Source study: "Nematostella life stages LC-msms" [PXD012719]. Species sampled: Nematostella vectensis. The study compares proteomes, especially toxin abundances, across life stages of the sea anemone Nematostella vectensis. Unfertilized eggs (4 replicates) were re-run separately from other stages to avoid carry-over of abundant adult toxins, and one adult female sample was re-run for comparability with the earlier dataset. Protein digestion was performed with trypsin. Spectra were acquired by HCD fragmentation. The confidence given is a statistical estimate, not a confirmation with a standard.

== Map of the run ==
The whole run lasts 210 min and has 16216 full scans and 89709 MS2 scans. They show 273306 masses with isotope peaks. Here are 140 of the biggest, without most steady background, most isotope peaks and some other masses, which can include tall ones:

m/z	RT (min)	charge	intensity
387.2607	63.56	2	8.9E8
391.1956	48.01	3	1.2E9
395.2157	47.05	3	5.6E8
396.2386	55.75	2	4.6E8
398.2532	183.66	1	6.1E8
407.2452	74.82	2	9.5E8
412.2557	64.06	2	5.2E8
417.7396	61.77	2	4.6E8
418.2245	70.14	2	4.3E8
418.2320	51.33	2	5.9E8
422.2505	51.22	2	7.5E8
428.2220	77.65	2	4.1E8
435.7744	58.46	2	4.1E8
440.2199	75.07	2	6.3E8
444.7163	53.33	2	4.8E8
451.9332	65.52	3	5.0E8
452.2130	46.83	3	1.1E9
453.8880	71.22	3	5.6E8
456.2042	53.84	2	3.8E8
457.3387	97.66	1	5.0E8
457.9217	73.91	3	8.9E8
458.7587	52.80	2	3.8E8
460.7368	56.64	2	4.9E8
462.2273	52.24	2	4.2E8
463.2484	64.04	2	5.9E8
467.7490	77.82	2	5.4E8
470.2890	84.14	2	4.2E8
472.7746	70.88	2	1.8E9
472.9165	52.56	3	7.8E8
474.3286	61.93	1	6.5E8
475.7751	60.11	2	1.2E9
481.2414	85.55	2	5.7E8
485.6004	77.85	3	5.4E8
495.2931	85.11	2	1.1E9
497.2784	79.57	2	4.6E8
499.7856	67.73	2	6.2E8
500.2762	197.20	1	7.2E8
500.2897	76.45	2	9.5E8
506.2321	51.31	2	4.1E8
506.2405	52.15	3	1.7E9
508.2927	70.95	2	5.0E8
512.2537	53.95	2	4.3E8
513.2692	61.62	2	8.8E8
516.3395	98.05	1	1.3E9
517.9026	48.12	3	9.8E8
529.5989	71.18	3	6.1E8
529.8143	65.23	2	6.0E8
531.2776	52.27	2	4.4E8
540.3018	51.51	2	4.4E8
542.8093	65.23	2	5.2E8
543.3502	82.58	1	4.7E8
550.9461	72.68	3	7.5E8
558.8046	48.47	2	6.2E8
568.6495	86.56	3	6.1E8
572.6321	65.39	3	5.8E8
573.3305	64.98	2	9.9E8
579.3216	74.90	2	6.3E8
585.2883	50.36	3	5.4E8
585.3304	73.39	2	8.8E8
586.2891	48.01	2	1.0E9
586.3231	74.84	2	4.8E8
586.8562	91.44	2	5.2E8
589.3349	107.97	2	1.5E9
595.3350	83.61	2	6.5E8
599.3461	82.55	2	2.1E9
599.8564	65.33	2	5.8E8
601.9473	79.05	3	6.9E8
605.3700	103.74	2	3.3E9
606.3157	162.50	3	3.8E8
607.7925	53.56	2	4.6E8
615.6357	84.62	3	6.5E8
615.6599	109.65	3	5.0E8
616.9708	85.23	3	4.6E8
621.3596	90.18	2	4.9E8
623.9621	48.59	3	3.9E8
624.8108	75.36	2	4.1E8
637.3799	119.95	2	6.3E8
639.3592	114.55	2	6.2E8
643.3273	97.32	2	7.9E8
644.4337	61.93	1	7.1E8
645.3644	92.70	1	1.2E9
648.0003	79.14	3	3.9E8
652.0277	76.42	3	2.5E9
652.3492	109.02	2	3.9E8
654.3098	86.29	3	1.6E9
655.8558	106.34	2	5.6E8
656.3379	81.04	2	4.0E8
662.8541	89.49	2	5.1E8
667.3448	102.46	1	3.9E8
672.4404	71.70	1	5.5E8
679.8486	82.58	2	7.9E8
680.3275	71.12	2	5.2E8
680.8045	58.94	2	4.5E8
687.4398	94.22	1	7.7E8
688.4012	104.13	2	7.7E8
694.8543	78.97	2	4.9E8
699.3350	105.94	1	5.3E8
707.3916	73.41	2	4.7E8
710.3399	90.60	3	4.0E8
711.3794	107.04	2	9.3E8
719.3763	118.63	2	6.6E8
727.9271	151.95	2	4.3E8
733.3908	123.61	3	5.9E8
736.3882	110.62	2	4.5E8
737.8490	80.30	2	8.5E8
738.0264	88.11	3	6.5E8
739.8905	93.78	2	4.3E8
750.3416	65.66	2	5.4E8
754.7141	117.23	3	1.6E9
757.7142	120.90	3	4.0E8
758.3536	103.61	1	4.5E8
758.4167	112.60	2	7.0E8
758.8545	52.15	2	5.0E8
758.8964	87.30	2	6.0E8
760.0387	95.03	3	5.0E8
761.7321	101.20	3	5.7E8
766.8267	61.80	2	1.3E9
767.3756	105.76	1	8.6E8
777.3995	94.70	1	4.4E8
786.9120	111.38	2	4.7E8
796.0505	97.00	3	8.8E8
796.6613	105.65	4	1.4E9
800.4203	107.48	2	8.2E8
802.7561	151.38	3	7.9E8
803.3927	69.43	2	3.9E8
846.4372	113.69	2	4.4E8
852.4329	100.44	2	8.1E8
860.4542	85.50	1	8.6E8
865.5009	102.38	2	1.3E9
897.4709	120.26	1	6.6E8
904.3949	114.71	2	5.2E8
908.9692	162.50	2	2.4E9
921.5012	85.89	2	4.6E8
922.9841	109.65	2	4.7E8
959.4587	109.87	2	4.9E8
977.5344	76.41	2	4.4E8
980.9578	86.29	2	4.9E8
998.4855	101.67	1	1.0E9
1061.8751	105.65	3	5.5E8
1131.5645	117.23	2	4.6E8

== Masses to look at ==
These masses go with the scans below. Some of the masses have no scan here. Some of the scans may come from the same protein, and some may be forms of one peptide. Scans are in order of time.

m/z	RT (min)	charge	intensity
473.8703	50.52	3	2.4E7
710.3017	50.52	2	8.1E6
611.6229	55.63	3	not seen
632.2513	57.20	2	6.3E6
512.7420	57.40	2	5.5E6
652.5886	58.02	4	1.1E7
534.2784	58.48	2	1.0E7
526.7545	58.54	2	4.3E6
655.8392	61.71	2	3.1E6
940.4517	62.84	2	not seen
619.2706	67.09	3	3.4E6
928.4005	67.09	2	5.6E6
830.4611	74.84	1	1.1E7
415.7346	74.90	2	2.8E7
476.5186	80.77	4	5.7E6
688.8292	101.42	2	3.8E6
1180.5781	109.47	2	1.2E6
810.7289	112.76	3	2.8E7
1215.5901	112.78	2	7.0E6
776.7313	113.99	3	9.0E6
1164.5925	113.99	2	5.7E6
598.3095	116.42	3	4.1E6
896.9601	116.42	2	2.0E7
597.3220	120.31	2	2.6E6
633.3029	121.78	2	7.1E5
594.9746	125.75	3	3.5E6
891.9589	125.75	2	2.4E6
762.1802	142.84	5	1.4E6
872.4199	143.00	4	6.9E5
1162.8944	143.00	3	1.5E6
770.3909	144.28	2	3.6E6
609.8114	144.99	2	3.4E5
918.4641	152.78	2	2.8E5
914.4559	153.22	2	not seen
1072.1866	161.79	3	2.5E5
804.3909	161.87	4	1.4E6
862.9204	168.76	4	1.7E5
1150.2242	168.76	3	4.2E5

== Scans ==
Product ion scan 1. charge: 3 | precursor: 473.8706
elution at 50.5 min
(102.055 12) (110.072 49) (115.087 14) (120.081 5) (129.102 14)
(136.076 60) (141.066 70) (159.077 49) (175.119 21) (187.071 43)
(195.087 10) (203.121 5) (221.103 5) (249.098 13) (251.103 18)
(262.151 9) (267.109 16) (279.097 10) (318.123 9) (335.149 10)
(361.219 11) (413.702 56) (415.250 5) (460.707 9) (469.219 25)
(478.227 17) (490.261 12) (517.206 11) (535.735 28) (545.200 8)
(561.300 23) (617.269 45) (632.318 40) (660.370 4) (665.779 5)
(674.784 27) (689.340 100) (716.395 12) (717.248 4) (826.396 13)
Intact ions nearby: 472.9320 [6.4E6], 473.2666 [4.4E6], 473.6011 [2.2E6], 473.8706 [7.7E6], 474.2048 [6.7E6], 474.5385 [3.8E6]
Explained peaks: immonium E at 102.055 | immonium H at 110.072 | immonium Y at 136.076 | a_2 at 159.077 | y_1 at 175.119 | b_2 at 187.071 | internal HG at 195.087 | internal EH-H2O at 249.098 | internal DY-CO at 251.103 | internal EH at 267.109 | internal DY at 279.097 | y_2-NH3 at 318.123 | y_2 at 335.149 | y_7^2+ at 413.702 | y_8-H2O^2+ at 469.219 | y_8^2+ at 478.227 | y_9^2+ at 535.735 | internal YDEH at 545.200 | y_10^2+ at 617.269 | y_5 at 632.318 | y_11-H2O^2+ at 665.779 | y_11^2+ at 674.784 | y_6 at 689.340 | y_7 at 826.396
Proposed peptide: ADYDEHGPSIC[+57.0215]R
Conf.: 99%
Could also be: none
Source protein: Actin-related protein 3 (NEMVEDRAFT_v1g165941, A7S3B3)

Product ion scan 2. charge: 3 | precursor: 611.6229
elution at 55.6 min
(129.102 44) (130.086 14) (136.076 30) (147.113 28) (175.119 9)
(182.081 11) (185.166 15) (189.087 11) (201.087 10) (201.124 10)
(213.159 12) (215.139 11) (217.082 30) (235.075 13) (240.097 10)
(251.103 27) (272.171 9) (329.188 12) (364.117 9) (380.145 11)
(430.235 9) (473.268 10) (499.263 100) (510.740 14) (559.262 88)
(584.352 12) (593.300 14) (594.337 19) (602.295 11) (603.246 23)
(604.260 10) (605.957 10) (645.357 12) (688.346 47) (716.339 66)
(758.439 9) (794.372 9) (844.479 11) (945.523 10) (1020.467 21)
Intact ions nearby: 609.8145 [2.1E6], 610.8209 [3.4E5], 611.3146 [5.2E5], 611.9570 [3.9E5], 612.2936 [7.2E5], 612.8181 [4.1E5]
Explained peaks: y_1-H2O at 129.102 | y_1-NH3 at 130.086 | y_1 at 147.113 | y_2-NH3 at 201.124 | y_9^2+ at 510.740 | y_10^2+ at 559.262 | a_6 at 688.346 | b_6 at 716.339 | y_7 at 794.372 | y_9 at 1020.467
Proposed peptide: EREMGIPPEQSMETAK
Conf.: 90%
Could also be: none
Source protein: Actin-related protein 3 (NEMVEDRAFT_v1g165941, A7S3B3)

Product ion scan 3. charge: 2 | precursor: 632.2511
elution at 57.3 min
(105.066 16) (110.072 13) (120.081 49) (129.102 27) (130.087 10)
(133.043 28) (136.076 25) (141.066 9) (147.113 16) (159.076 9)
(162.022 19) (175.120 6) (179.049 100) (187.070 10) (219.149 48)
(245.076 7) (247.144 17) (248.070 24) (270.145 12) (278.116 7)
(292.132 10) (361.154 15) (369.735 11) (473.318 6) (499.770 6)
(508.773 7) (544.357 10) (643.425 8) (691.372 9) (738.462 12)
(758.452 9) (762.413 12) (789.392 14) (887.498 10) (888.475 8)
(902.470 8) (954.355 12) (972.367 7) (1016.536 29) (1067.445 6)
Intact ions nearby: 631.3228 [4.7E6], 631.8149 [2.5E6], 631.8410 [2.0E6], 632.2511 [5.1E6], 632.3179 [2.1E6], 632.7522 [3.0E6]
Explained peaks: immonium H at 110.072 | immonium C(cam) at 133.043 | immonium Y at 136.076 | a_2 at 159.076 | y_1 at 179.049 | b_2 at 187.070 | y_2 at 292.132 | y_3-H2O at 361.154 | b_9-H2O at 954.355 | b_9 at 972.367 | b_10-H2O at 1067.445
Proposed peptide: ADYDEHGPSIC[+57.0215]
Conf.: 70%
Could also be: none
Source protein: Actin-related protein 3 (NEMVEDRAFT_v1g165941, A7S3B3), if the peptide is right

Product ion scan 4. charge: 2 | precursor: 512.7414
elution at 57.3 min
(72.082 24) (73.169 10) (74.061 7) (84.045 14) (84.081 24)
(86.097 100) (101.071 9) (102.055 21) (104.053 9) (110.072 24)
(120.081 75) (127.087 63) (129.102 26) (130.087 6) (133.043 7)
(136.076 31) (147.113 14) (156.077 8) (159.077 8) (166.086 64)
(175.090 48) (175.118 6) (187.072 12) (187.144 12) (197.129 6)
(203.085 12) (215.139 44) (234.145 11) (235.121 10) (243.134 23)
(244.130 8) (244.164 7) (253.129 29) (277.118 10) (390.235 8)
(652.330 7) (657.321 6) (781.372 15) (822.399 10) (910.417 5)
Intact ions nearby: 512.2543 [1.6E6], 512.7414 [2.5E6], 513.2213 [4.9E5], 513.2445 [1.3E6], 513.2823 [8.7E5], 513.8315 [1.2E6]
Explained peaks: immonium E-H2O at 84.045 | immonium K-NH3 at 84.081 | a_1 at 101.071 | immonium E at 102.055 | immonium F at 120.081 | y_1-H2O at 129.102 | y_1-NH3 at 130.087 | y_1 at 147.113 | y_6 at 652.330 | y_7 at 781.372
Proposed peptide: QGGESEAFAK selected as M+1
Conf.: 30%
Could also be: AMDKVQGEF - 30%
The fragments do not clearly separate these candidates.

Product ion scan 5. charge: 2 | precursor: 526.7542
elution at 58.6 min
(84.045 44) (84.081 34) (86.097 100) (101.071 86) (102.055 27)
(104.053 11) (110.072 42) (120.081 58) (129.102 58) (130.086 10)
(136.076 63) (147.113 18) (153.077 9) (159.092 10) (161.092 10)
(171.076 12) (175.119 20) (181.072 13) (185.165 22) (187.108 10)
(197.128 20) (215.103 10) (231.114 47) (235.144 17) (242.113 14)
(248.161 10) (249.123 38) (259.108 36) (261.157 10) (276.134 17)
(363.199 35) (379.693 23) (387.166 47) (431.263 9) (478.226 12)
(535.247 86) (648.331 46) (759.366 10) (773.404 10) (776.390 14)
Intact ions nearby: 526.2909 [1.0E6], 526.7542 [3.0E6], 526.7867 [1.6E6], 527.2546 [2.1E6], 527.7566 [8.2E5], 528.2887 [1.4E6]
Explained peaks: immonium E-H2O at 84.045 | immonium L/I at 86.097 | immonium Q at 101.071 | a_1 at 102.055 | immonium F at 120.081 | y_1 at 175.119 | a_2 at 249.123 | b_2-H2O at 259.108 | internal FQ at 276.134 | y_3 at 363.199 | y_7-H2O^2+ at 379.693 | b_3-H2O at 387.166 | y_4 at 478.226 | y_5 at 535.247 | y_6 at 648.331 | y_7-NH3 at 759.366 | y_7 at 776.390
Proposed peptide: EFQLGDSTR
Conf.: 99%
Could also be: none
Source protein: Uncharacterized protein (NEMVEDRAFT_v1g234118, A7RKI8)

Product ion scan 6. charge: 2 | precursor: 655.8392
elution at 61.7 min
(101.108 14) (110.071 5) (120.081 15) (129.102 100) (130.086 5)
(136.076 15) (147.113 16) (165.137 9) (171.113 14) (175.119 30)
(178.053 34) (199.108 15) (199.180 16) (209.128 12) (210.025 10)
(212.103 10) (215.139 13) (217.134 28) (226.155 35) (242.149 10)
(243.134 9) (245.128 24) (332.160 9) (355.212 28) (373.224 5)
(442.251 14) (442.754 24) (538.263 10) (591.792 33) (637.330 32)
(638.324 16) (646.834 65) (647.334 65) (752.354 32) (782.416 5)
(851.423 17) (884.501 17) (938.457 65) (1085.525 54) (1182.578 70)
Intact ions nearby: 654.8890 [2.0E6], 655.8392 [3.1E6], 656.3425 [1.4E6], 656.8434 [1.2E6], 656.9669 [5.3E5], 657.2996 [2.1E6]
Explained peaks: a_1 at 101.108 | immonium F at 120.081 | immonium Y at 136.076 | internal VA at 171.113 | y_1 at 175.119 | b_2-NH3 at 209.128 | internal PF-CO at 217.134 | b_2 at 226.155 | internal PF at 245.128 | internal PFS at 332.160 | b_3-H2O at 355.212 | b_3 at 373.224 | y_4 at 538.263 | y_10^2+ at 591.792 | y_5 at 637.330 | parent-H2O^2+ at 646.834 | parent-H2O^2+ 13C at 647.334 | y_6 at 752.354 | y_7 at 851.423 | y_8 at 938.457 | y_9 at 1085.525 | y_10 at 1182.578
Proposed peptide: KPFSVDVAYER
Conf.: 99%
Could also be: none
Source protein: Actin-related protein 3 (NEMVEDRAFT_v1g165941, A7S3B3)

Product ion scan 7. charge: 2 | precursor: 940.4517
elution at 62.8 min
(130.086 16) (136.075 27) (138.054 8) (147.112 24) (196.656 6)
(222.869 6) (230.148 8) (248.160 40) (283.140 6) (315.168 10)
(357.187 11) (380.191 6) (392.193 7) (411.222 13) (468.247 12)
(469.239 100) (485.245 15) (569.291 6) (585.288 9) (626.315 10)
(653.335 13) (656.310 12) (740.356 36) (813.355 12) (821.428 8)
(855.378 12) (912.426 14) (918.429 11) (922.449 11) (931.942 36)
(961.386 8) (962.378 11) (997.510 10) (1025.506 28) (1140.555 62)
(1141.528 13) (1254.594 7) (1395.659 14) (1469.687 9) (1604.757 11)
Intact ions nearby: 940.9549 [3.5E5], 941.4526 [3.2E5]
Explained peaks: y_1-NH3 at 130.086 | immonium Y at 136.075 | y_1 at 147.112 | y_2-H2O at 230.148 | y_2 at 248.160 | b_3 at 357.187 | y_3 at 411.222 | y_4 at 468.247 | b_4 at 485.245 | y_5 at 569.291 | y_6 at 626.315 | b_6 at 653.335 | b_12^2+ at 656.310 | y_7 at 740.356 | b_7 at 813.355 | y_8 at 855.378 | b_8 at 912.426 | parent-NH3^2+ at 931.942 | b_9 at 1025.506 | b_10 at 1140.555 | b_11 at 1254.594 | y_13 at 1395.659 | b_14 at 1469.687
Proposed peptide: [+42.0106]-TGRQPAC[+57.0215]VIDNGTGYTK
Conf.: 99%
Could also be: none
Source protein: Actin-related protein 3 (NEMVEDRAFT_v1g165941, A7S3B3)

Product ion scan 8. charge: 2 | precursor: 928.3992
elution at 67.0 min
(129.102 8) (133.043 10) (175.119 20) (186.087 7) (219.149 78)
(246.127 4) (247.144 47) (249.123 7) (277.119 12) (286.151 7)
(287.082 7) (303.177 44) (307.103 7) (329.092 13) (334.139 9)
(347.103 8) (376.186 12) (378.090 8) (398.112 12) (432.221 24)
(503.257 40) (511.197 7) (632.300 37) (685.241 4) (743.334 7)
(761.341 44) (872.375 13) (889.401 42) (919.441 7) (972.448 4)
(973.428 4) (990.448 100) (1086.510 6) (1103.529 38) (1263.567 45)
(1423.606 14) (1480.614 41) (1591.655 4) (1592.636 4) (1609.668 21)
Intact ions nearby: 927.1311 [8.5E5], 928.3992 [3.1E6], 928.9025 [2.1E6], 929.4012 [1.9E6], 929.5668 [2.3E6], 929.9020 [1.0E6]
Explained peaks: immonium C(cam) at 133.043 | y_1 at 175.119 | a_2 at 219.149 | b_2 at 247.144 | internal FE-CO at 249.123 | internal FE at 277.119 | y_2-NH3 at 286.151 | y_2 at 303.177 | internal EGC[+57.0215]-H2O at 329.092 | internal FEG at 334.139 | internal EGC[+57.0215] at 347.103 | b_3 at 376.186 | internal GC[+57.0215]C[+57.0215] at 378.090 | y_3 at 432.221 | y_4 at 503.257 | y_5 at 632.300 | y_6-H2O at 743.334 | y_6 at 761.341 | y_7-NH3 at 872.375 | y_7 at 889.401 | y_8-NH3 at 973.428 | y_8 at 990.448 | y_9-NH3 at 1086.510 | y_9 at 1103.529 | y_10 at 1263.567 | y_11 at 1423.606 | y_12 at 1480.614 | y_13-H2O at 1591.655 | y_13-NH3 at 1592.636 | y_13 at 1609.668
Proposed peptide: VFEGC[+57.0215]C[+57.0215]LTQEEAEQR
Conf.: 99%
Could also be: none
Source protein: Uncharacterized protein (NEMVEDRAFT_v1g234118, A7RKI8)

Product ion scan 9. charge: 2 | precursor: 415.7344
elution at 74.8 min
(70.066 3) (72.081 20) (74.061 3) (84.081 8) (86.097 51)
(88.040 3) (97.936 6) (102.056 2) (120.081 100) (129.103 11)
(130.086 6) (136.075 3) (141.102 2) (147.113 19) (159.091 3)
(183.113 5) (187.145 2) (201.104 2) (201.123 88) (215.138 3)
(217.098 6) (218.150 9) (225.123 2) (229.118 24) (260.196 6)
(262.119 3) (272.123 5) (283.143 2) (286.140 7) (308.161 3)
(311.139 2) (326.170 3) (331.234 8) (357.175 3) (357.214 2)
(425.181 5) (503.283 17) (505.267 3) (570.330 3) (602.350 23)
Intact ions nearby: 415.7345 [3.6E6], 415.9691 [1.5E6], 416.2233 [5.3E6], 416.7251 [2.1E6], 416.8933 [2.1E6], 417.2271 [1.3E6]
Explained peaks: immonium V at 72.081 | immonium K-NH3 at 84.081 | immonium L/I at 86.097 | a_1 at 88.040 | y_1-H2O at 129.103 | y_1-NH3 at 130.086 | y_1 at 147.113 | a_2 at 201.123 | y_2 at 218.150 | b_2 at 229.118 | internal VGD at 272.123 | internal GDL at 286.140 | y_3 at 331.234 | internal GDLA at 357.175 | y_5 at 503.283 | y_6 at 602.350
Proposed peptide: DLVGDLAK
Conf.: 95%
Could also be: none
Source protein: alpha-L-fucosidase (NEMVEDRAFT_v1g158453, A7RGT0)

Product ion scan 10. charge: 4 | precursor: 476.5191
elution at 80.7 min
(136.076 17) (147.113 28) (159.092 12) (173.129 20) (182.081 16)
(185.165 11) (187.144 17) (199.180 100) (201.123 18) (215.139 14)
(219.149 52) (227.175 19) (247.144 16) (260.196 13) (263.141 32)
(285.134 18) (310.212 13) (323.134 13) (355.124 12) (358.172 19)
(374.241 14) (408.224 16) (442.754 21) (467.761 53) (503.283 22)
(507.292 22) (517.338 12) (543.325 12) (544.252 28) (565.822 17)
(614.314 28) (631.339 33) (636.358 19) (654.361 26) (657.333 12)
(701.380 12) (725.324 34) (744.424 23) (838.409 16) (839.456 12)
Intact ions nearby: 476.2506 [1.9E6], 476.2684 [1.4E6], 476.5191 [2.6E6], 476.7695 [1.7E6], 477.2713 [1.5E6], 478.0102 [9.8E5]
Explained peaks: y_1 at 147.113 | a_2 at 219.149 | b_2 at 247.144 | y_2 at 260.196 | y_3 at 374.241 | y_4 at 503.283 | y_5-NH3 at 614.314 | y_5 at 631.339 | b_11^2+ at 636.358 | b_6 at 701.380 | y_6 at 744.424
Proposed peptide: FVFHAVKDTILQENLK selected as M+1
Conf.: 99%
Could also be: none
Source protein: Uncharacterized protein (NEMVEDRAFT_v1g234118, A7RKI8)

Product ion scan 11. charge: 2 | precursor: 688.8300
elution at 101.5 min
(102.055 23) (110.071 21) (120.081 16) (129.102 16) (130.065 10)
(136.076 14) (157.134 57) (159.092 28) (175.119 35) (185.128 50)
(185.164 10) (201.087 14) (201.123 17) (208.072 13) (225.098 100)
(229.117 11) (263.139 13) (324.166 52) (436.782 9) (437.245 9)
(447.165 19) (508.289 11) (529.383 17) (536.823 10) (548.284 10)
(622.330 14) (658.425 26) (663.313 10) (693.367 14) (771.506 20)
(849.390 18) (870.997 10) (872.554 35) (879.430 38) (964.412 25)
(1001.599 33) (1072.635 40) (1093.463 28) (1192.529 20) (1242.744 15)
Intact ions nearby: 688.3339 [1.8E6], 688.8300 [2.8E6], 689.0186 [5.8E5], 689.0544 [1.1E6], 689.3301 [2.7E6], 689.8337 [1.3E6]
Explained peaks: immonium E at 102.055 | a_2 at 157.134 | immonium W at 159.092 | y_1 at 175.119 | b_2 at 185.128 | y_4 at 548.284 | y_5 at 663.313 | y_6 at 849.390 | y_7 at 964.412 | y_8 at 1093.463 | y_9 at 1192.529
Proposed peptide: AIVEDWDLMER
Conf.: 99%
Could also be: none
Source protein: Actin-related protein 3 (NEMVEDRAFT_v1g165941, A7S3B3)

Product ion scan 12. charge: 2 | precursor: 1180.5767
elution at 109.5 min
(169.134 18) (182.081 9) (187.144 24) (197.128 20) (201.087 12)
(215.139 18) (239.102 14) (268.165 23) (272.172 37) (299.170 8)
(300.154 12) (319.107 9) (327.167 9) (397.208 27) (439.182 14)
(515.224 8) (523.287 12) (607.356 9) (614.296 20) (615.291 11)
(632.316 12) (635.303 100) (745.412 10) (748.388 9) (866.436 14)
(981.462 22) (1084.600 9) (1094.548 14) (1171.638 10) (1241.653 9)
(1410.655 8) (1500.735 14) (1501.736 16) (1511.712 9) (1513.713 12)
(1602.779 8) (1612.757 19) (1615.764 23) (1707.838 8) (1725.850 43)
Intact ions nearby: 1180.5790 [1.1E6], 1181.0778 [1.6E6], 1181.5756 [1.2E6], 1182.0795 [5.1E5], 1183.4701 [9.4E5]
Explained peaks: y_1 at 182.081 | a_2 at 187.144 | b_2-H2O at 197.128 | internal AE at 201.087 | b_2 at 215.139 | y_2 at 239.102 | internal PVA at 268.165 | internal VAE at 300.154 | internal TGC[+57.0215] at 319.107 | internal PVAE at 397.208 | y_4 at 439.182 | b_5-H2O at 515.224 | b_6-H2O at 614.296 | y_6 at 635.303 | y_7 at 748.388 | y_12 at 1241.653 | y_15 at 1500.735 | y_15 13C at 1501.736 | b_16 at 1612.757 | y_16 at 1615.764 | b_17-H2O at 1707.838 | b_17 at 1725.850
Proposed peptide: TLTGC[+57.0215]VIDSGDGVTHVIPVAEGY
Conf.: 99%
Could also be: none
Source protein: Actin-related protein 3 (NEMVEDRAFT_v1g165941, A7S3B3)

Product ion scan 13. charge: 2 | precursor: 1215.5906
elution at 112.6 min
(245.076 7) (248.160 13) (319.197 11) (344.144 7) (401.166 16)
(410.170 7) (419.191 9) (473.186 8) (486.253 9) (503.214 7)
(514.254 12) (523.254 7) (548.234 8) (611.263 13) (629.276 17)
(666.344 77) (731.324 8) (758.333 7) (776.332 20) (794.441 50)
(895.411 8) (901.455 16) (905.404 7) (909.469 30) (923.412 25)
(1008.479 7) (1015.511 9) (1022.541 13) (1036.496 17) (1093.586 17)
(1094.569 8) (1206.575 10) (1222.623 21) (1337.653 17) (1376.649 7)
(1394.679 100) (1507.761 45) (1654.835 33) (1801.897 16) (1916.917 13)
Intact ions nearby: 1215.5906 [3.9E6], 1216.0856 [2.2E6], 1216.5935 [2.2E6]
Explained peaks: internal ED at 245.076 | y_2 at 248.160 | y_3 at 319.197 | internal VED at 344.144 | b_4 at 401.166 | internal DFF at 410.170 | internal PSYA at 419.191 | internal EDLD at 473.186 | a_5 at 486.253 | b_5 at 514.254 | internal LDFF at 523.254 | b_6-H2O at 611.263 | b_6 at 629.276 | y_6 at 666.344 | b_7-H2O at 758.333 | y_7 at 794.441 | y_16^2+ at 901.455 | b_8-H2O at 905.404 | y_8 at 909.469 | b_8 at 923.412 | y_18^2+ at 1015.511 | y_9 at 1022.541 | b_9 at 1036.496 | y_10 at 1093.586 | parent-H2O^2+ at 1206.575 | y_11 at 1222.623 | y_12 at 1337.653 | y_13-H2O at 1376.649 | y_13 at 1394.679 | y_14 at 1507.761 | y_15 at 1654.835 | y_16 at 1801.897 | y_17 at 1916.917
Proposed peptide: GVEDLDFFIGDEAIDKPSYATK
Conf.: 99%
Could also be: none
Source protein: Actin-related protein 3 (NEMVEDRAFT_v1g165941, A7S3B3)

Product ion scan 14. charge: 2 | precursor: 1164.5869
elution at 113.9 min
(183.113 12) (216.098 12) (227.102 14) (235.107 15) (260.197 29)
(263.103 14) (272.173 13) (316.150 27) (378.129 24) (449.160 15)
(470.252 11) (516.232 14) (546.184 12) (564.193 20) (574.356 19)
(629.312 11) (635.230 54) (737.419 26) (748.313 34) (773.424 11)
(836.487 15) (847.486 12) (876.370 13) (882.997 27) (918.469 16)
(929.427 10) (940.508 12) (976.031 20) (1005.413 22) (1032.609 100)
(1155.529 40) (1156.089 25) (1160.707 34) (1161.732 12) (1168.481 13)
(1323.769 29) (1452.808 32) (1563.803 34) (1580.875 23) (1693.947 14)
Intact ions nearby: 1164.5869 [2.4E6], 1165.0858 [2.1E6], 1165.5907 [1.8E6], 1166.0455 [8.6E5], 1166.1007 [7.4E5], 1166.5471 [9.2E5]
Explained peaks: a_2 at 235.107 | y_2 at 260.197 | b_2 at 263.103 | b_3 at 378.129 | b_5-H2O at 546.184 | b_5 at 564.193 | y_5 at 574.356 | b_6 at 635.230 | y_6 at 737.419 | b_7 at 748.313 | y_7 at 836.487 | y_14^2+ at 847.486 | b_8 at 876.370 | y_15^2+ at 882.997 | y_16^2+ at 940.508 | y_17^2+ at 976.031 | b_9 at 1005.413 | y_9 at 1032.609 | parent-NH3^2+ at 1156.089 | y_10 at 1160.707 | b_10 at 1168.481 | y_11 at 1323.769 | y_12 at 1452.808 | y_13 at 1580.875 | y_14 at 1693.947
Proposed peptide: DFDADALQEYKPVVYSNILK
Conf.: 99%
Could also be: none
Source protein: Uncharacterized protein (NEMVEDRAFT_v1g234118, A7RKI8)

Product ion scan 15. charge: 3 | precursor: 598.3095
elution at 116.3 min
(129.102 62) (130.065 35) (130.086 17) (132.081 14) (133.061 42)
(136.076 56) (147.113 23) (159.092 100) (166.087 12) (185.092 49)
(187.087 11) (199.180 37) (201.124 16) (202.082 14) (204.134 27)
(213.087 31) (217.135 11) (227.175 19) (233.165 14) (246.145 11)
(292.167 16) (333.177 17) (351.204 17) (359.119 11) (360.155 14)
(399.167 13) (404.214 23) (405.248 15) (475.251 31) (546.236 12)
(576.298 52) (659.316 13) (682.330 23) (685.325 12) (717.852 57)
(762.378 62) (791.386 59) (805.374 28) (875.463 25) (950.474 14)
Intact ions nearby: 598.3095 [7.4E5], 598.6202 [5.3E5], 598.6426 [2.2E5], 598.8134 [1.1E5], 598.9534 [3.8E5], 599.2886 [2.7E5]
Explained peaks: y_1-H2O at 129.102 | y_1-NH3 at 130.086 | immonium Y at 136.076 | y_1 at 147.113 | immonium W at 159.092 | a_2 at 199.180 | b_2 at 227.175 | y_3 at 333.177 | internal DQD at 359.119 | y_4 at 404.214 | y_5 at 475.251 | y_6 at 576.298 | y_7 at 762.378 | b_7 at 805.374 | y_8 at 875.463
Proposed peptide: LLGYDQDLLWTAAGEK
Conf.: 99%
Could also be: none
Source protein: alpha-L-fucosidase (NEMVEDRAFT_v1g158453, A7RGT0)

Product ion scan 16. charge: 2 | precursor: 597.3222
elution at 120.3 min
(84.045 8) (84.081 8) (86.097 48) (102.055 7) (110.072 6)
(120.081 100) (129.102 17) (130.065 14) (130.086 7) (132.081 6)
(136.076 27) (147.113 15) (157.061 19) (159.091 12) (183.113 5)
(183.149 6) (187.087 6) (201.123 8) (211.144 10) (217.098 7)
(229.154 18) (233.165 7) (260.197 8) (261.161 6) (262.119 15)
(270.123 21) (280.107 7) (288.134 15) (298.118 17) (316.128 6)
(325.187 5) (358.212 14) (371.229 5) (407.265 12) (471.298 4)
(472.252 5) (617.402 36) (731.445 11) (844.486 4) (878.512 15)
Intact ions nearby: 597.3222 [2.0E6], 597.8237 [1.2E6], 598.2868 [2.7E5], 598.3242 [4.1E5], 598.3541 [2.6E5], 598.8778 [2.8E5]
Explained peaks: immonium E-H2O at 84.045 | immonium K-NH3 at 84.081 | immonium L/I at 86.097 | a_1 at 102.055 | immonium F at 120.081 | y_1-H2O at 129.102 | y_1-NH3 at 130.086 | y_1 at 147.113 | immonium W at 159.091 | internal PL-CO at 183.149 | internal PL at 211.144 | internal LF-CO at 233.165 | y_2 at 260.197 | internal LF at 261.161 | internal FN at 262.119 | a_2 at 288.134 | b_2-H2O at 298.118 | b_2 at 316.128 | internal NPL at 325.187 | internal PLF at 358.212 | y_3 at 407.265 | internal PLFL at 471.298 | internal FNPL at 472.252 | y_5 at 617.402 | y_6 at 731.445 | y_7 at 878.512
Proposed peptide: EWFNPLFLK
Conf.: 99%
Could also be: none
Source protein: alpha-L-fucosidase (NEMVEDRAFT_v1g158453, A7RGT0)

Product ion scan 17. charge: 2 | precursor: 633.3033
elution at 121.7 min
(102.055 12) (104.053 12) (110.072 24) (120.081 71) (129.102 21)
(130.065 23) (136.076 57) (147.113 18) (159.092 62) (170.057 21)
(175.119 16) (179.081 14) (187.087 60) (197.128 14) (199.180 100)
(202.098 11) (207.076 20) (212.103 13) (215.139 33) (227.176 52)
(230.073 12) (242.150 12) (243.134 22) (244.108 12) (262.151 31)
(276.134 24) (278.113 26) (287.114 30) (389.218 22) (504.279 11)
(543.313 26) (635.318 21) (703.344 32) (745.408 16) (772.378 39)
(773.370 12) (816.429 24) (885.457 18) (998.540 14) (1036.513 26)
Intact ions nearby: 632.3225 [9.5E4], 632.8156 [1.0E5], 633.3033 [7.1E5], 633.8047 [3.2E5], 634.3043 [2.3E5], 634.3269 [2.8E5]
Explained peaks: y_1-H2O at 129.102 | immonium Y at 136.076 | y_1 at 147.113 | immonium W at 159.092 | a_1 at 202.098 | b_2 at 287.114 | y_5 at 543.313 | y_6 at 703.344 | y_7 at 816.429 | y_9 at 1036.513
Proposed peptide: [+43.0058]-WGYIC[+57.0215]PDIAK
Conf.: 85%
Could also be: none
Source protein: Actin-related protein 3 (NEMVEDRAFT_v1g165941, A7S3B3)

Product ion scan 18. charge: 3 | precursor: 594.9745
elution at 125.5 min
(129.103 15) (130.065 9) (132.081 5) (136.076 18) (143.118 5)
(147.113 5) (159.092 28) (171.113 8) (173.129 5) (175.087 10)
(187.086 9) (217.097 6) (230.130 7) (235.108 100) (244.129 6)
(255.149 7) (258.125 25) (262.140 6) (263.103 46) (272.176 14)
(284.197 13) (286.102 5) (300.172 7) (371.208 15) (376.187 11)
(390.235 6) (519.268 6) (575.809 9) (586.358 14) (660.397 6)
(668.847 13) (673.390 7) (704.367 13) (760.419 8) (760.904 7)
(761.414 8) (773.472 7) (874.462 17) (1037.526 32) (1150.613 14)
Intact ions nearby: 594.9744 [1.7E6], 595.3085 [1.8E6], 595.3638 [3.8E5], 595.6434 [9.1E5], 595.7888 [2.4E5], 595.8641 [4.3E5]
Explained peaks: y_1-H2O at 129.103 | immonium Y at 136.076 | y_1 at 147.113 | immonium W at 159.092 | internal AW-CO at 230.130 | a_2 at 235.108 | y_2-H2O at 244.129 | internal AW at 258.125 | y_2 at 262.140 | b_2 at 263.103 | internal WL-CO at 272.176 | internal WL at 300.172 | internal LAW at 371.208 | b_3 at 376.187 | y_3 at 390.235 | y_9^2+ at 519.268 | y_10^2+ at 575.809 | y_5 at 586.358 | y_11^2+ at 668.847 | y_6 at 673.390 | y_12^2+ at 704.367 | y_7 at 760.419 | y_13^2+ at 760.904 | y_8 at 874.462 | y_9 at 1037.526 | y_10 at 1150.613
Proposed peptide: DFLAWLYNSSPVKDK
Conf.: 99%
Could also be: none
Source protein: alpha-L-fucosidase (NEMVEDRAFT_v1g158453, A7RGT0)

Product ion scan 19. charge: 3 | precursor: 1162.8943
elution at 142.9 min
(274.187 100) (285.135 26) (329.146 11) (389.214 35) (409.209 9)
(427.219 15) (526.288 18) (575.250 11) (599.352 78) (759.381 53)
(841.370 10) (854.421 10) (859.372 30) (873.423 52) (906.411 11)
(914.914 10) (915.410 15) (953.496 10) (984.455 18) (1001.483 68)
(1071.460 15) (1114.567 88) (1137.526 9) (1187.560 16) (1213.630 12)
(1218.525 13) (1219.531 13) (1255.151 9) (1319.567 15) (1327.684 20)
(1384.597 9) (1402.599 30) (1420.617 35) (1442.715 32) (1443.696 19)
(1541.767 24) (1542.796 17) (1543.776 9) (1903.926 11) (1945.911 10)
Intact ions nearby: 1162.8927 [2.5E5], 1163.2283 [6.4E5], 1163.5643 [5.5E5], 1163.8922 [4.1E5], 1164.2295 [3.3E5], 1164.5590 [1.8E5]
Explained peaks: y_2 at 274.187 | b_2 at 285.135 | internal VDN at 329.146 | y_3 at 389.214 | internal PLSE at 427.219 | internal PLSEV at 526.288 | internal PEFSN at 575.250 | y_5 at 599.352 | y_6 at 759.381 | b_7-H2O at 841.370 | b_7 at 859.372 | y_7 at 873.423 | b_16-H2O^2+ at 914.914 | b_16-NH3^2+ at 915.410 | y_8-NH3 at 984.455 | y_8 at 1001.483 | b_9 at 1071.460 | y_9 at 1114.567 | b_20^2+ at 1137.526 | y_10 at 1213.630 | b_10 at 1218.525 | b_10 13C at 1219.531 | b_11 at 1319.567 | y_11 at 1327.684 | b_12-H2O at 1402.599 | b_12 at 1420.617 | y_12 at 1442.715 | y_13 at 1541.767 | b_17 at 1945.911
Proposed peptide: FHPEFSNPDFTTPLSEVVDNVIQNC[+57.0215]PIDVR
Conf.: 99%
Could also be: none
Source protein: Actin-related protein 3 (NEMVEDRAFT_v1g165941, A7S3B3)

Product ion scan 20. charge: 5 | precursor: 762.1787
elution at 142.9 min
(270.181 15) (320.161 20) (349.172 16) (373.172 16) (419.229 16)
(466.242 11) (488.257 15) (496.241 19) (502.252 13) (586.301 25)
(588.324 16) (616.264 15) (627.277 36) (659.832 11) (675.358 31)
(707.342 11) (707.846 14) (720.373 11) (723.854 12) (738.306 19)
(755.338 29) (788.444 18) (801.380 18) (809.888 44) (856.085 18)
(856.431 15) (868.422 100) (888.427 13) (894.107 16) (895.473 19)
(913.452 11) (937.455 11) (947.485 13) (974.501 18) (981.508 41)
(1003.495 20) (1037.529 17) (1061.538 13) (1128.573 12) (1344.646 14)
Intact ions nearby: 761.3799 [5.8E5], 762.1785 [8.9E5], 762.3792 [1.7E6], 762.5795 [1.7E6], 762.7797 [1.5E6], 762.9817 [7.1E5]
Explained peaks: y_3 at 349.172 | b_4 at 466.242 | y_4 at 496.241 | b_8^2+ at 502.252 | b_10^2+ at 586.301 | y_5 at 627.277 | b_11^2+ at 659.832 | b_12^2+ at 723.854 | y_6-NH3 at 738.306 | y_6 at 755.338 | b_14-NH3^2+ at 801.380 | b_14^2+ at 809.888 | b_7 at 856.431 | y_7 at 868.422 | y_8 at 981.508 | b_8 at 1003.495 | y_17-H2O^2+ at 1037.529 | y_9 at 1128.573
Proposed peptide: HTNIKDFFPAFQGDPHKLEDVQNFILQMFDSK
Conf.: 90%
Could also be: none
Source protein: Uncharacterized protein (NEMVEDRAFT_v1g234118, A7RKI8)

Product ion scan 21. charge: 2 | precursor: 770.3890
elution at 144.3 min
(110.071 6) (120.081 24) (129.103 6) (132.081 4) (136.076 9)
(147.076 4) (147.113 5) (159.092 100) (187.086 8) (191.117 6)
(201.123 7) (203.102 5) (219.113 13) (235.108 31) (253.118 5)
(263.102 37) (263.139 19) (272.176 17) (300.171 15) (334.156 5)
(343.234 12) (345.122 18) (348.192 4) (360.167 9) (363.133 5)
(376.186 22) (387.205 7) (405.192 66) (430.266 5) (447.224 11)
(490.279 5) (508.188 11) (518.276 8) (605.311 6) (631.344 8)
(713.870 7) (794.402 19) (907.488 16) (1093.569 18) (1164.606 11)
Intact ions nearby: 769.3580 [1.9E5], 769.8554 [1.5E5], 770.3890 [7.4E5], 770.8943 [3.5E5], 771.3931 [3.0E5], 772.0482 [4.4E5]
Against scan 18, this peptide measures about 243.14 Da lighter. The peaks in common include that scan's b_2, b_3 and y_1. Moved by the same mass: that scan's y_9 to 794.402 (y_7 here), y_10 to 907.488 (y_8 here).
Explained peaks: immonium F at 120.081 | y_1-H2O at 129.103 | immonium Y at 136.076 | y_1 at 147.113 | immonium W at 159.092 | a_2 at 235.108 | b_2 at 263.102 | internal WL-CO at 272.176 | internal WL at 300.171 | y_3 at 343.234 | a_3 at 348.192 | b_3 at 376.186 | y_4 at 430.266 | b_4 at 447.224 | internal FLAW at 518.276 | y_6 at 631.344 | y_7 at 794.402 | y_8 at 907.488 | y_9 at 1093.569 | y_10 at 1164.606
Proposed peptide: DFLAWLYNSSPVK
Conf.: 90%
Could also be: none
Source protein: alpha-L-fucosidase (NEMVEDRAFT_v1g158453, A7RGT0)

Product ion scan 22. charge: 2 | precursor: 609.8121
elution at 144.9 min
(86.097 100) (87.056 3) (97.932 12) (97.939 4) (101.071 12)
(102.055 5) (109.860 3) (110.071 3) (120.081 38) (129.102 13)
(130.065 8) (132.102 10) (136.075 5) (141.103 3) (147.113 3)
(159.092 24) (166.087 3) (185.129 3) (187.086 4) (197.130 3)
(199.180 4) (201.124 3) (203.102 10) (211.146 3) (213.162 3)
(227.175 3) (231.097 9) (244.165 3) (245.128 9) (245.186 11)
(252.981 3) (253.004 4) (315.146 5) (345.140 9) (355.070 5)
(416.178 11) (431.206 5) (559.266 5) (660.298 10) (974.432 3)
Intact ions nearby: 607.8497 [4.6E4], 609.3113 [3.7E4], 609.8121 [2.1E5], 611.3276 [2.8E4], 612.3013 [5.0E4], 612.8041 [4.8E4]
Explained peaks: immonium L/I at 86.097 | immonium N at 87.056 | immonium Q at 101.071 | immonium E at 102.055 | immonium F at 120.081 | y_1 at 132.102 | immonium W at 159.092 | a_2 at 203.102 | y_2-H2O at 227.175 | b_2 at 231.097 | internal PF at 245.128 | y_2 at 245.186 | internal WQ at 315.146 | b_3 at 345.140 | b_4 at 416.178 | internal PFW at 431.206 | internal PFWQ at 559.266 | b_6 at 660.298 | b_8 at 974.432
Proposed peptide: TENAPFWQLL
Conf.: 99%
Could also be: none
Source protein: PCI domain-containing protein (NEMVEDRAFT_v1g244366, A7SCT7)

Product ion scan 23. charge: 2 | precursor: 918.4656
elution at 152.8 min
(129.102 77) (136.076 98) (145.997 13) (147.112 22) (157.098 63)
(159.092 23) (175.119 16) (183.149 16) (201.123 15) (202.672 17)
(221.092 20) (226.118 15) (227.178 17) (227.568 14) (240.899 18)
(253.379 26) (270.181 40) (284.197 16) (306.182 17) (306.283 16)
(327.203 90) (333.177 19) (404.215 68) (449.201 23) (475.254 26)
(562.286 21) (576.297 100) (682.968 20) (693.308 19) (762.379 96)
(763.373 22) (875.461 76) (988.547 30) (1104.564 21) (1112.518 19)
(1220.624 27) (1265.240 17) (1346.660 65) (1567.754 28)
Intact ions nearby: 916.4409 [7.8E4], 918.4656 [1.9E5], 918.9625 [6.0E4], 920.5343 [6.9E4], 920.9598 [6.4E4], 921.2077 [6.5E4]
Compared with scan 15, the neutral mass is about 43.01 Da heavier. The peaks in common include scan 15's y_1, y_3, y_4, y_5, y_6, y_7 and y_8. Shifted by that mass: scan 15's b_2 to 270.181.
Explained peaks: a_1 at 129.102 | immonium Y at 136.076 | y_1 at 147.112 | b_1 at 157.098 | immonium W at 159.092 | internal GY at 221.092 | b_2 at 270.181 | b_3 at 327.203 | y_3 at 333.177 | y_4 at 404.215 | internal LGYD at 449.201 | y_5 at 475.254 | y_6 at 576.297 | y_7 at 762.379 | y_8 at 875.461 | y_9 at 988.547 | y_12 at 1346.660
Proposed peptide: [+43.0058]-LLGYDQDLLWTAAGEK
Conf.: 90%
Could also be: none
Source protein: alpha-L-fucosidase (NEMVEDRAFT_v1g158453, A7RGT0)

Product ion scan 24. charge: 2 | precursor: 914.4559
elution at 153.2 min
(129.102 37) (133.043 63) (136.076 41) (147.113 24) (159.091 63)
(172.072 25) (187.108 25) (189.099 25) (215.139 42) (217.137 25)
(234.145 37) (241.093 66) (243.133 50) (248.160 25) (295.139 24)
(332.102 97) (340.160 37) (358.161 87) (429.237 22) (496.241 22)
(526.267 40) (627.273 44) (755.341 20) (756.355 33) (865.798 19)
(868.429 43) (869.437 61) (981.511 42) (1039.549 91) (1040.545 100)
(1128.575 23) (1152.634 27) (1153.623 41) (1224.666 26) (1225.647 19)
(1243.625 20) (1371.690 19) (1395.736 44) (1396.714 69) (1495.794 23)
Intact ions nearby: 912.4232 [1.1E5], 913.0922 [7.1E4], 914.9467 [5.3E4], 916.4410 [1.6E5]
Explained peaks: y_1-H2O at 129.102 | y_1 at 147.113 | a_2 at 215.139 | y_2 at 234.145 | b_2 at 243.133 | b_3 at 358.161 | y_4 at 496.241 | y_5 at 627.273 | y_6 at 755.341 | y_7 at 868.429 | y_7 13C at 869.437 | y_8 at 981.511 | y_9 at 1128.575
Proposed peptide: LEDVQNFILQMFDSK selected as M+1
Conf.: 98%
Could also be: none
Source protein: Uncharacterized protein (NEMVEDRAFT_v1g234118, A7RKI8)

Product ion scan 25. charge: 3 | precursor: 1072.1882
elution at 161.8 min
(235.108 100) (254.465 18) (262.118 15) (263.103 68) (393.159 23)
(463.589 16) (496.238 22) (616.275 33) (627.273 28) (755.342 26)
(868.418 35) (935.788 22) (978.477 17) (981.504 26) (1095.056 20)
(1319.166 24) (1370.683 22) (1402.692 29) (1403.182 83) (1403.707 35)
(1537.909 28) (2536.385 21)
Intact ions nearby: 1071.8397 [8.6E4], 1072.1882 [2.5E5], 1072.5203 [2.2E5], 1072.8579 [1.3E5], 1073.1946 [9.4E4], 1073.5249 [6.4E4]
Explained peaks: a_2 at 235.108 | internal NF at 262.118 | b_2 at 263.103 | y_4 at 496.238 | internal PAFQGD at 616.275 | y_5 at 627.273 | y_6 at 755.342 | y_7 at 868.418 | y_8 at 981.504 | y_18^2+ at 1095.056 | y_11 at 1370.683 | y_24^2+ at 1402.692 | y_24^2+ 13C at 1403.182
Proposed peptide: DFFPAFQGDPHKLEDVQNFILQMFDSK selected as M+1
Conf.: 85%
Could also be: none
Source protein: Uncharacterized protein (NEMVEDRAFT_v1g234118, A7RKI8)

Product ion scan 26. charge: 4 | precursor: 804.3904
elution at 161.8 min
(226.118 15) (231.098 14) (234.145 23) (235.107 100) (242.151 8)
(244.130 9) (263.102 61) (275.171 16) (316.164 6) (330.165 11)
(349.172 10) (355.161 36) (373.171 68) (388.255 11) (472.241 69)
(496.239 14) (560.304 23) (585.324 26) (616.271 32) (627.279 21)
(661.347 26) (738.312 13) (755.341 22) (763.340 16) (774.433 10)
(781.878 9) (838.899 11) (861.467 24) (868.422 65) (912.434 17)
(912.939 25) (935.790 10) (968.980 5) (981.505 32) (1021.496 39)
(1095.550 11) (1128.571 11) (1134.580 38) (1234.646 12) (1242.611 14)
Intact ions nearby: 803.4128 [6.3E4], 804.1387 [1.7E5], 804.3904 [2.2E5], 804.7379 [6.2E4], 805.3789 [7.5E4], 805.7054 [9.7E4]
Explained peaks: y_2 at 234.145 | a_2 at 235.107 | b_2 at 263.102 | internal FPA at 316.164 | y_3 at 349.172 | y_4 at 496.239 | internal PAFQGD at 616.271 | y_5 at 627.279 | y_6-NH3 at 738.312 | y_6 at 755.341 | y_7 at 868.422 | y_8 at 981.505 | y_9 at 1128.571 | y_10 at 1242.611
Proposed peptide: DFFPAFQGDPHKLEDVQNFILQMFDSK selected as M+1
Conf.: 85%
Could also be: none
Source protein: Uncharacterized protein (NEMVEDRAFT_v1g234118, A7RKI8)

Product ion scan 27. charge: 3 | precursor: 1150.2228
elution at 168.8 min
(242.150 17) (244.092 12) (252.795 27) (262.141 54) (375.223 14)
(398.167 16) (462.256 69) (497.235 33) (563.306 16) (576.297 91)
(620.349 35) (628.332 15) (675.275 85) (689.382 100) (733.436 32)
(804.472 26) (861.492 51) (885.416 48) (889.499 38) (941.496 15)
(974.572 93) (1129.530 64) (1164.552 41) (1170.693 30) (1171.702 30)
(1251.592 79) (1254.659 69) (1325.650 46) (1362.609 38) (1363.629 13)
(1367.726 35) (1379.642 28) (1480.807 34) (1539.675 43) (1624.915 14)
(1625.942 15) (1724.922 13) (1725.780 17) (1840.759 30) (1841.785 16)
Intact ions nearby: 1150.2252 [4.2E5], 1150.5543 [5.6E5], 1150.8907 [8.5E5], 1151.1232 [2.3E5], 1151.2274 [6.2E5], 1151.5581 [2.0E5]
Explained peaks: internal LQ at 242.150 | internal QD at 244.092 | y_2 at 262.141 | y_3 at 375.223 | y_4 at 462.256 | b_11^2+ at 563.306 | y_5 at 576.297 | y_6 at 689.382 | y_8 at 889.499 | b_9 at 941.496 | y_10 at 1164.552 | y_11 at 1251.592 | b_12 at 1254.659 | y_12-NH3 at 1362.609 | b_13 at 1367.726 | y_12 at 1379.642 | b_14 at 1480.807 | y_13 at 1539.675 | y_15 at 1840.759
Proposed peptide: DIKPETVGTIAEILQDWC[+57.0215]QSC[+57.0215]DSILNSIDK
Conf.: 99%
Could also be: none
Source protein: PCI domain-containing protein (NEMVEDRAFT_v1g244366, A7SCT7)

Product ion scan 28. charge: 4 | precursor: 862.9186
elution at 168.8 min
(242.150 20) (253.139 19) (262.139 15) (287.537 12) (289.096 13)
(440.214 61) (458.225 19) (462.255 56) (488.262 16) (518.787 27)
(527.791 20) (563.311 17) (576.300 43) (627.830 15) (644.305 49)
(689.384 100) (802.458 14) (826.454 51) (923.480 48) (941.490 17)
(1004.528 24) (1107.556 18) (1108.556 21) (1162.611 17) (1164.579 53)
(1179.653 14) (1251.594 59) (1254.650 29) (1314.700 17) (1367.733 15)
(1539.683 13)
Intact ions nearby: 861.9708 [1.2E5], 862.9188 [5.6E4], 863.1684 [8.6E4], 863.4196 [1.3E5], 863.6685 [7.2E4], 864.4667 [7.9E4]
The same neutral mass as scan 27, in a different charge state and at about the same time. Recurring here: scan 27's b_12, b_13, y_2, y_4, y_5, y_6, y_11 and y_13.
Explained peaks: internal LQ at 242.150 | y_2 at 262.139 | internal C[+57.0215]Q at 289.096 | y_4 at 462.255 | b_10-H2O^2+ at 518.787 | b_10^2+ at 527.791 | b_11^2+ at 563.311 | y_5 at 576.300 | b_12^2+ at 627.830 | y_6 at 689.384 | y_7 at 802.458 | b_9-H2O at 923.480 | b_9 at 941.490 | y_9 at 1004.528 | y_10 at 1164.579 | y_11 at 1251.594 | b_12 at 1254.650 | b_13 at 1367.733 | y_13 at 1539.683
Proposed peptide: DIKPETVGTIAEILQDWC[+57.0215]QSC[+57.0215]DSILNSIDK
Conf.: 90%
Could also be: none
Source protein: PCI domain-containing protein (NEMVEDRAFT_v1g244366, A7SCT7)

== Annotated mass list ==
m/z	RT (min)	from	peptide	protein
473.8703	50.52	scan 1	ADYDEHGPSIC[+57.0215]R	Actin-related protein 3 (A7S3B3)
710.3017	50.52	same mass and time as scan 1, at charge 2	ADYDEHGPSIC[+57.0215]R	Actin-related protein 3 (A7S3B3)
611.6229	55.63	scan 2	EREMGIPPEQSMETAK	Actin-related protein 3 (A7S3B3)
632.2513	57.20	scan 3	ADYDEHGPSIC[+57.0215] (uncertain)	Actin-related protein 3 (A7S3B3), if the peptide is right
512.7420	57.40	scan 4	QGGESEAFAK selected as M+1 (only a guess)	-
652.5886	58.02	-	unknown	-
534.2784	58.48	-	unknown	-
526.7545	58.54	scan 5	EFQLGDSTR	Uncharacterized protein (A7RKI8)
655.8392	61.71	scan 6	KPFSVDVAYER	Actin-related protein 3 (A7S3B3)
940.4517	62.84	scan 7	[+42.0106]-TGRQPAC[+57.0215]VIDNGTGYTK	Actin-related protein 3 (A7S3B3)
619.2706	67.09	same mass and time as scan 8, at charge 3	VFEGC[+57.0215]C[+57.0215]LTQEEAEQR	Uncharacterized protein (A7RKI8)
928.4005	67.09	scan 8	VFEGC[+57.0215]C[+57.0215]LTQEEAEQR	Uncharacterized protein (A7RKI8)
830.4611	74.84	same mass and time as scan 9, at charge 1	DLVGDLAK	alpha-L-fucosidase (A7RGT0)
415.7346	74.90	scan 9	DLVGDLAK	alpha-L-fucosidase (A7RGT0)
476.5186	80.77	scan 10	FVFHAVKDTILQENLK selected as M+1	Uncharacterized protein (A7RKI8)
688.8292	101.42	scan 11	AIVEDWDLMER	Actin-related protein 3 (A7S3B3)
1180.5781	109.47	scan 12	TLTGC[+57.0215]VIDSGDGVTHVIPVAEGY	Actin-related protein 3 (A7S3B3)
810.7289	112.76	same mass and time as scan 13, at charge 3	GVEDLDFFIGDEAIDKPSYATK	Actin-related protein 3 (A7S3B3)
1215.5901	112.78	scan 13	GVEDLDFFIGDEAIDKPSYATK	Actin-related protein 3 (A7S3B3)
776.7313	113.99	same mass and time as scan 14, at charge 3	DFDADALQEYKPVVYSNILK	Uncharacterized protein (A7RKI8)
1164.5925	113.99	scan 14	DFDADALQEYKPVVYSNILK	Uncharacterized protein (A7RKI8)
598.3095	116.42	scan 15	LLGYDQDLLWTAAGEK	alpha-L-fucosidase (A7RGT0)
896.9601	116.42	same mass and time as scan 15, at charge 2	LLGYDQDLLWTAAGEK	alpha-L-fucosidase (A7RGT0)
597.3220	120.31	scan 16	EWFNPLFLK	alpha-L-fucosidase (A7RGT0)
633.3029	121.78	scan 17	[+43.0058]-WGYIC[+57.0215]PDIAK	Actin-related protein 3 (A7S3B3)
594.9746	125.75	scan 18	DFLAWLYNSSPVKDK	alpha-L-fucosidase (A7RGT0)
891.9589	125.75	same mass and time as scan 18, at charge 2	DFLAWLYNSSPVKDK	alpha-L-fucosidase (A7RGT0)
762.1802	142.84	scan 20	HTNIKDFFPAFQGDPHKLEDVQNFILQMFDSK	Uncharacterized protein (A7RKI8)
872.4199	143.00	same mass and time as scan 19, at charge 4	FHPEFSNPDFTTPLSEVVDNVIQNC[+57.0215]PIDVR	Actin-related protein 3 (A7S3B3)
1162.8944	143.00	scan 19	FHPEFSNPDFTTPLSEVVDNVIQNC[+57.0215]PIDVR	Actin-related protein 3 (A7S3B3)
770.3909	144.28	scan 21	DFLAWLYNSSPVK	alpha-L-fucosidase (A7RGT0)
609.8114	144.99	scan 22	TENAPFWQLL	PCI domain-containing protein (A7SCT7)
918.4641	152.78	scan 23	[+43.0058]-LLGYDQDLLWTAAGEK	alpha-L-fucosidase (A7RGT0)
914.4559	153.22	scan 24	LEDVQNFILQMFDSK selected as M+1	Uncharacterized protein (A7RKI8)
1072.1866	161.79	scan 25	DFFPAFQGDPHKLEDVQNFILQMFDSK selected as M+1	Uncharacterized protein (A7RKI8)
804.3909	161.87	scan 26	DFFPAFQGDPHKLEDVQNFILQMFDSK selected as M+1	Uncharacterized protein (A7RKI8)
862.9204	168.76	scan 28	DIKPETVGTIAEILQDWC[+57.0215]QSC[+57.0215]DSILNSIDK	PCI domain-containing protein (A7SCT7)
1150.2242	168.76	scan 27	DIKPETVGTIAEILQDWC[+57.0215]QSC[+57.0215]DSILNSIDK	PCI domain-containing protein (A7SCT7)

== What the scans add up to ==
- Scans 1, 2, 6, 7, 11, 12, 13, 17 and 19: 9 peptides of Actin-related protein 3 (NEMVEDRAFT_v1g165941, A7S3B3). These scans cover residues 2-18, 54-75, 81-91, 162-184, 210-225, 231-240, 265-275, 283-312 and 398-409 of its 418 residues. Scan 3 may belong here too.
- Scans 5, 8, 10, 14, 20, 24, 25 and 26: 7 peptides of Uncharacterized protein (NEMVEDRAFT_v1g234118, A7RKI8). These scans cover residues 2-16, 63-82, 149-157, 284-315 and 338-353 of its 358 residues.
- Scans 9, 15, 16, 18, 21 and 23: 5 peptides of alpha-L-fucosidase (NEMVEDRAFT_v1g158453, A7RGT0). These scans cover residues 149-156, 173-181, 230-244 and 412-427 of its 455 residues.
- Scans 22, 27 and 28: 2 peptides of PCI domain-containing protein (NEMVEDRAFT_v1g244366, A7SCT7). These scans cover residues 59-68 and 162-191 of its 271 residues.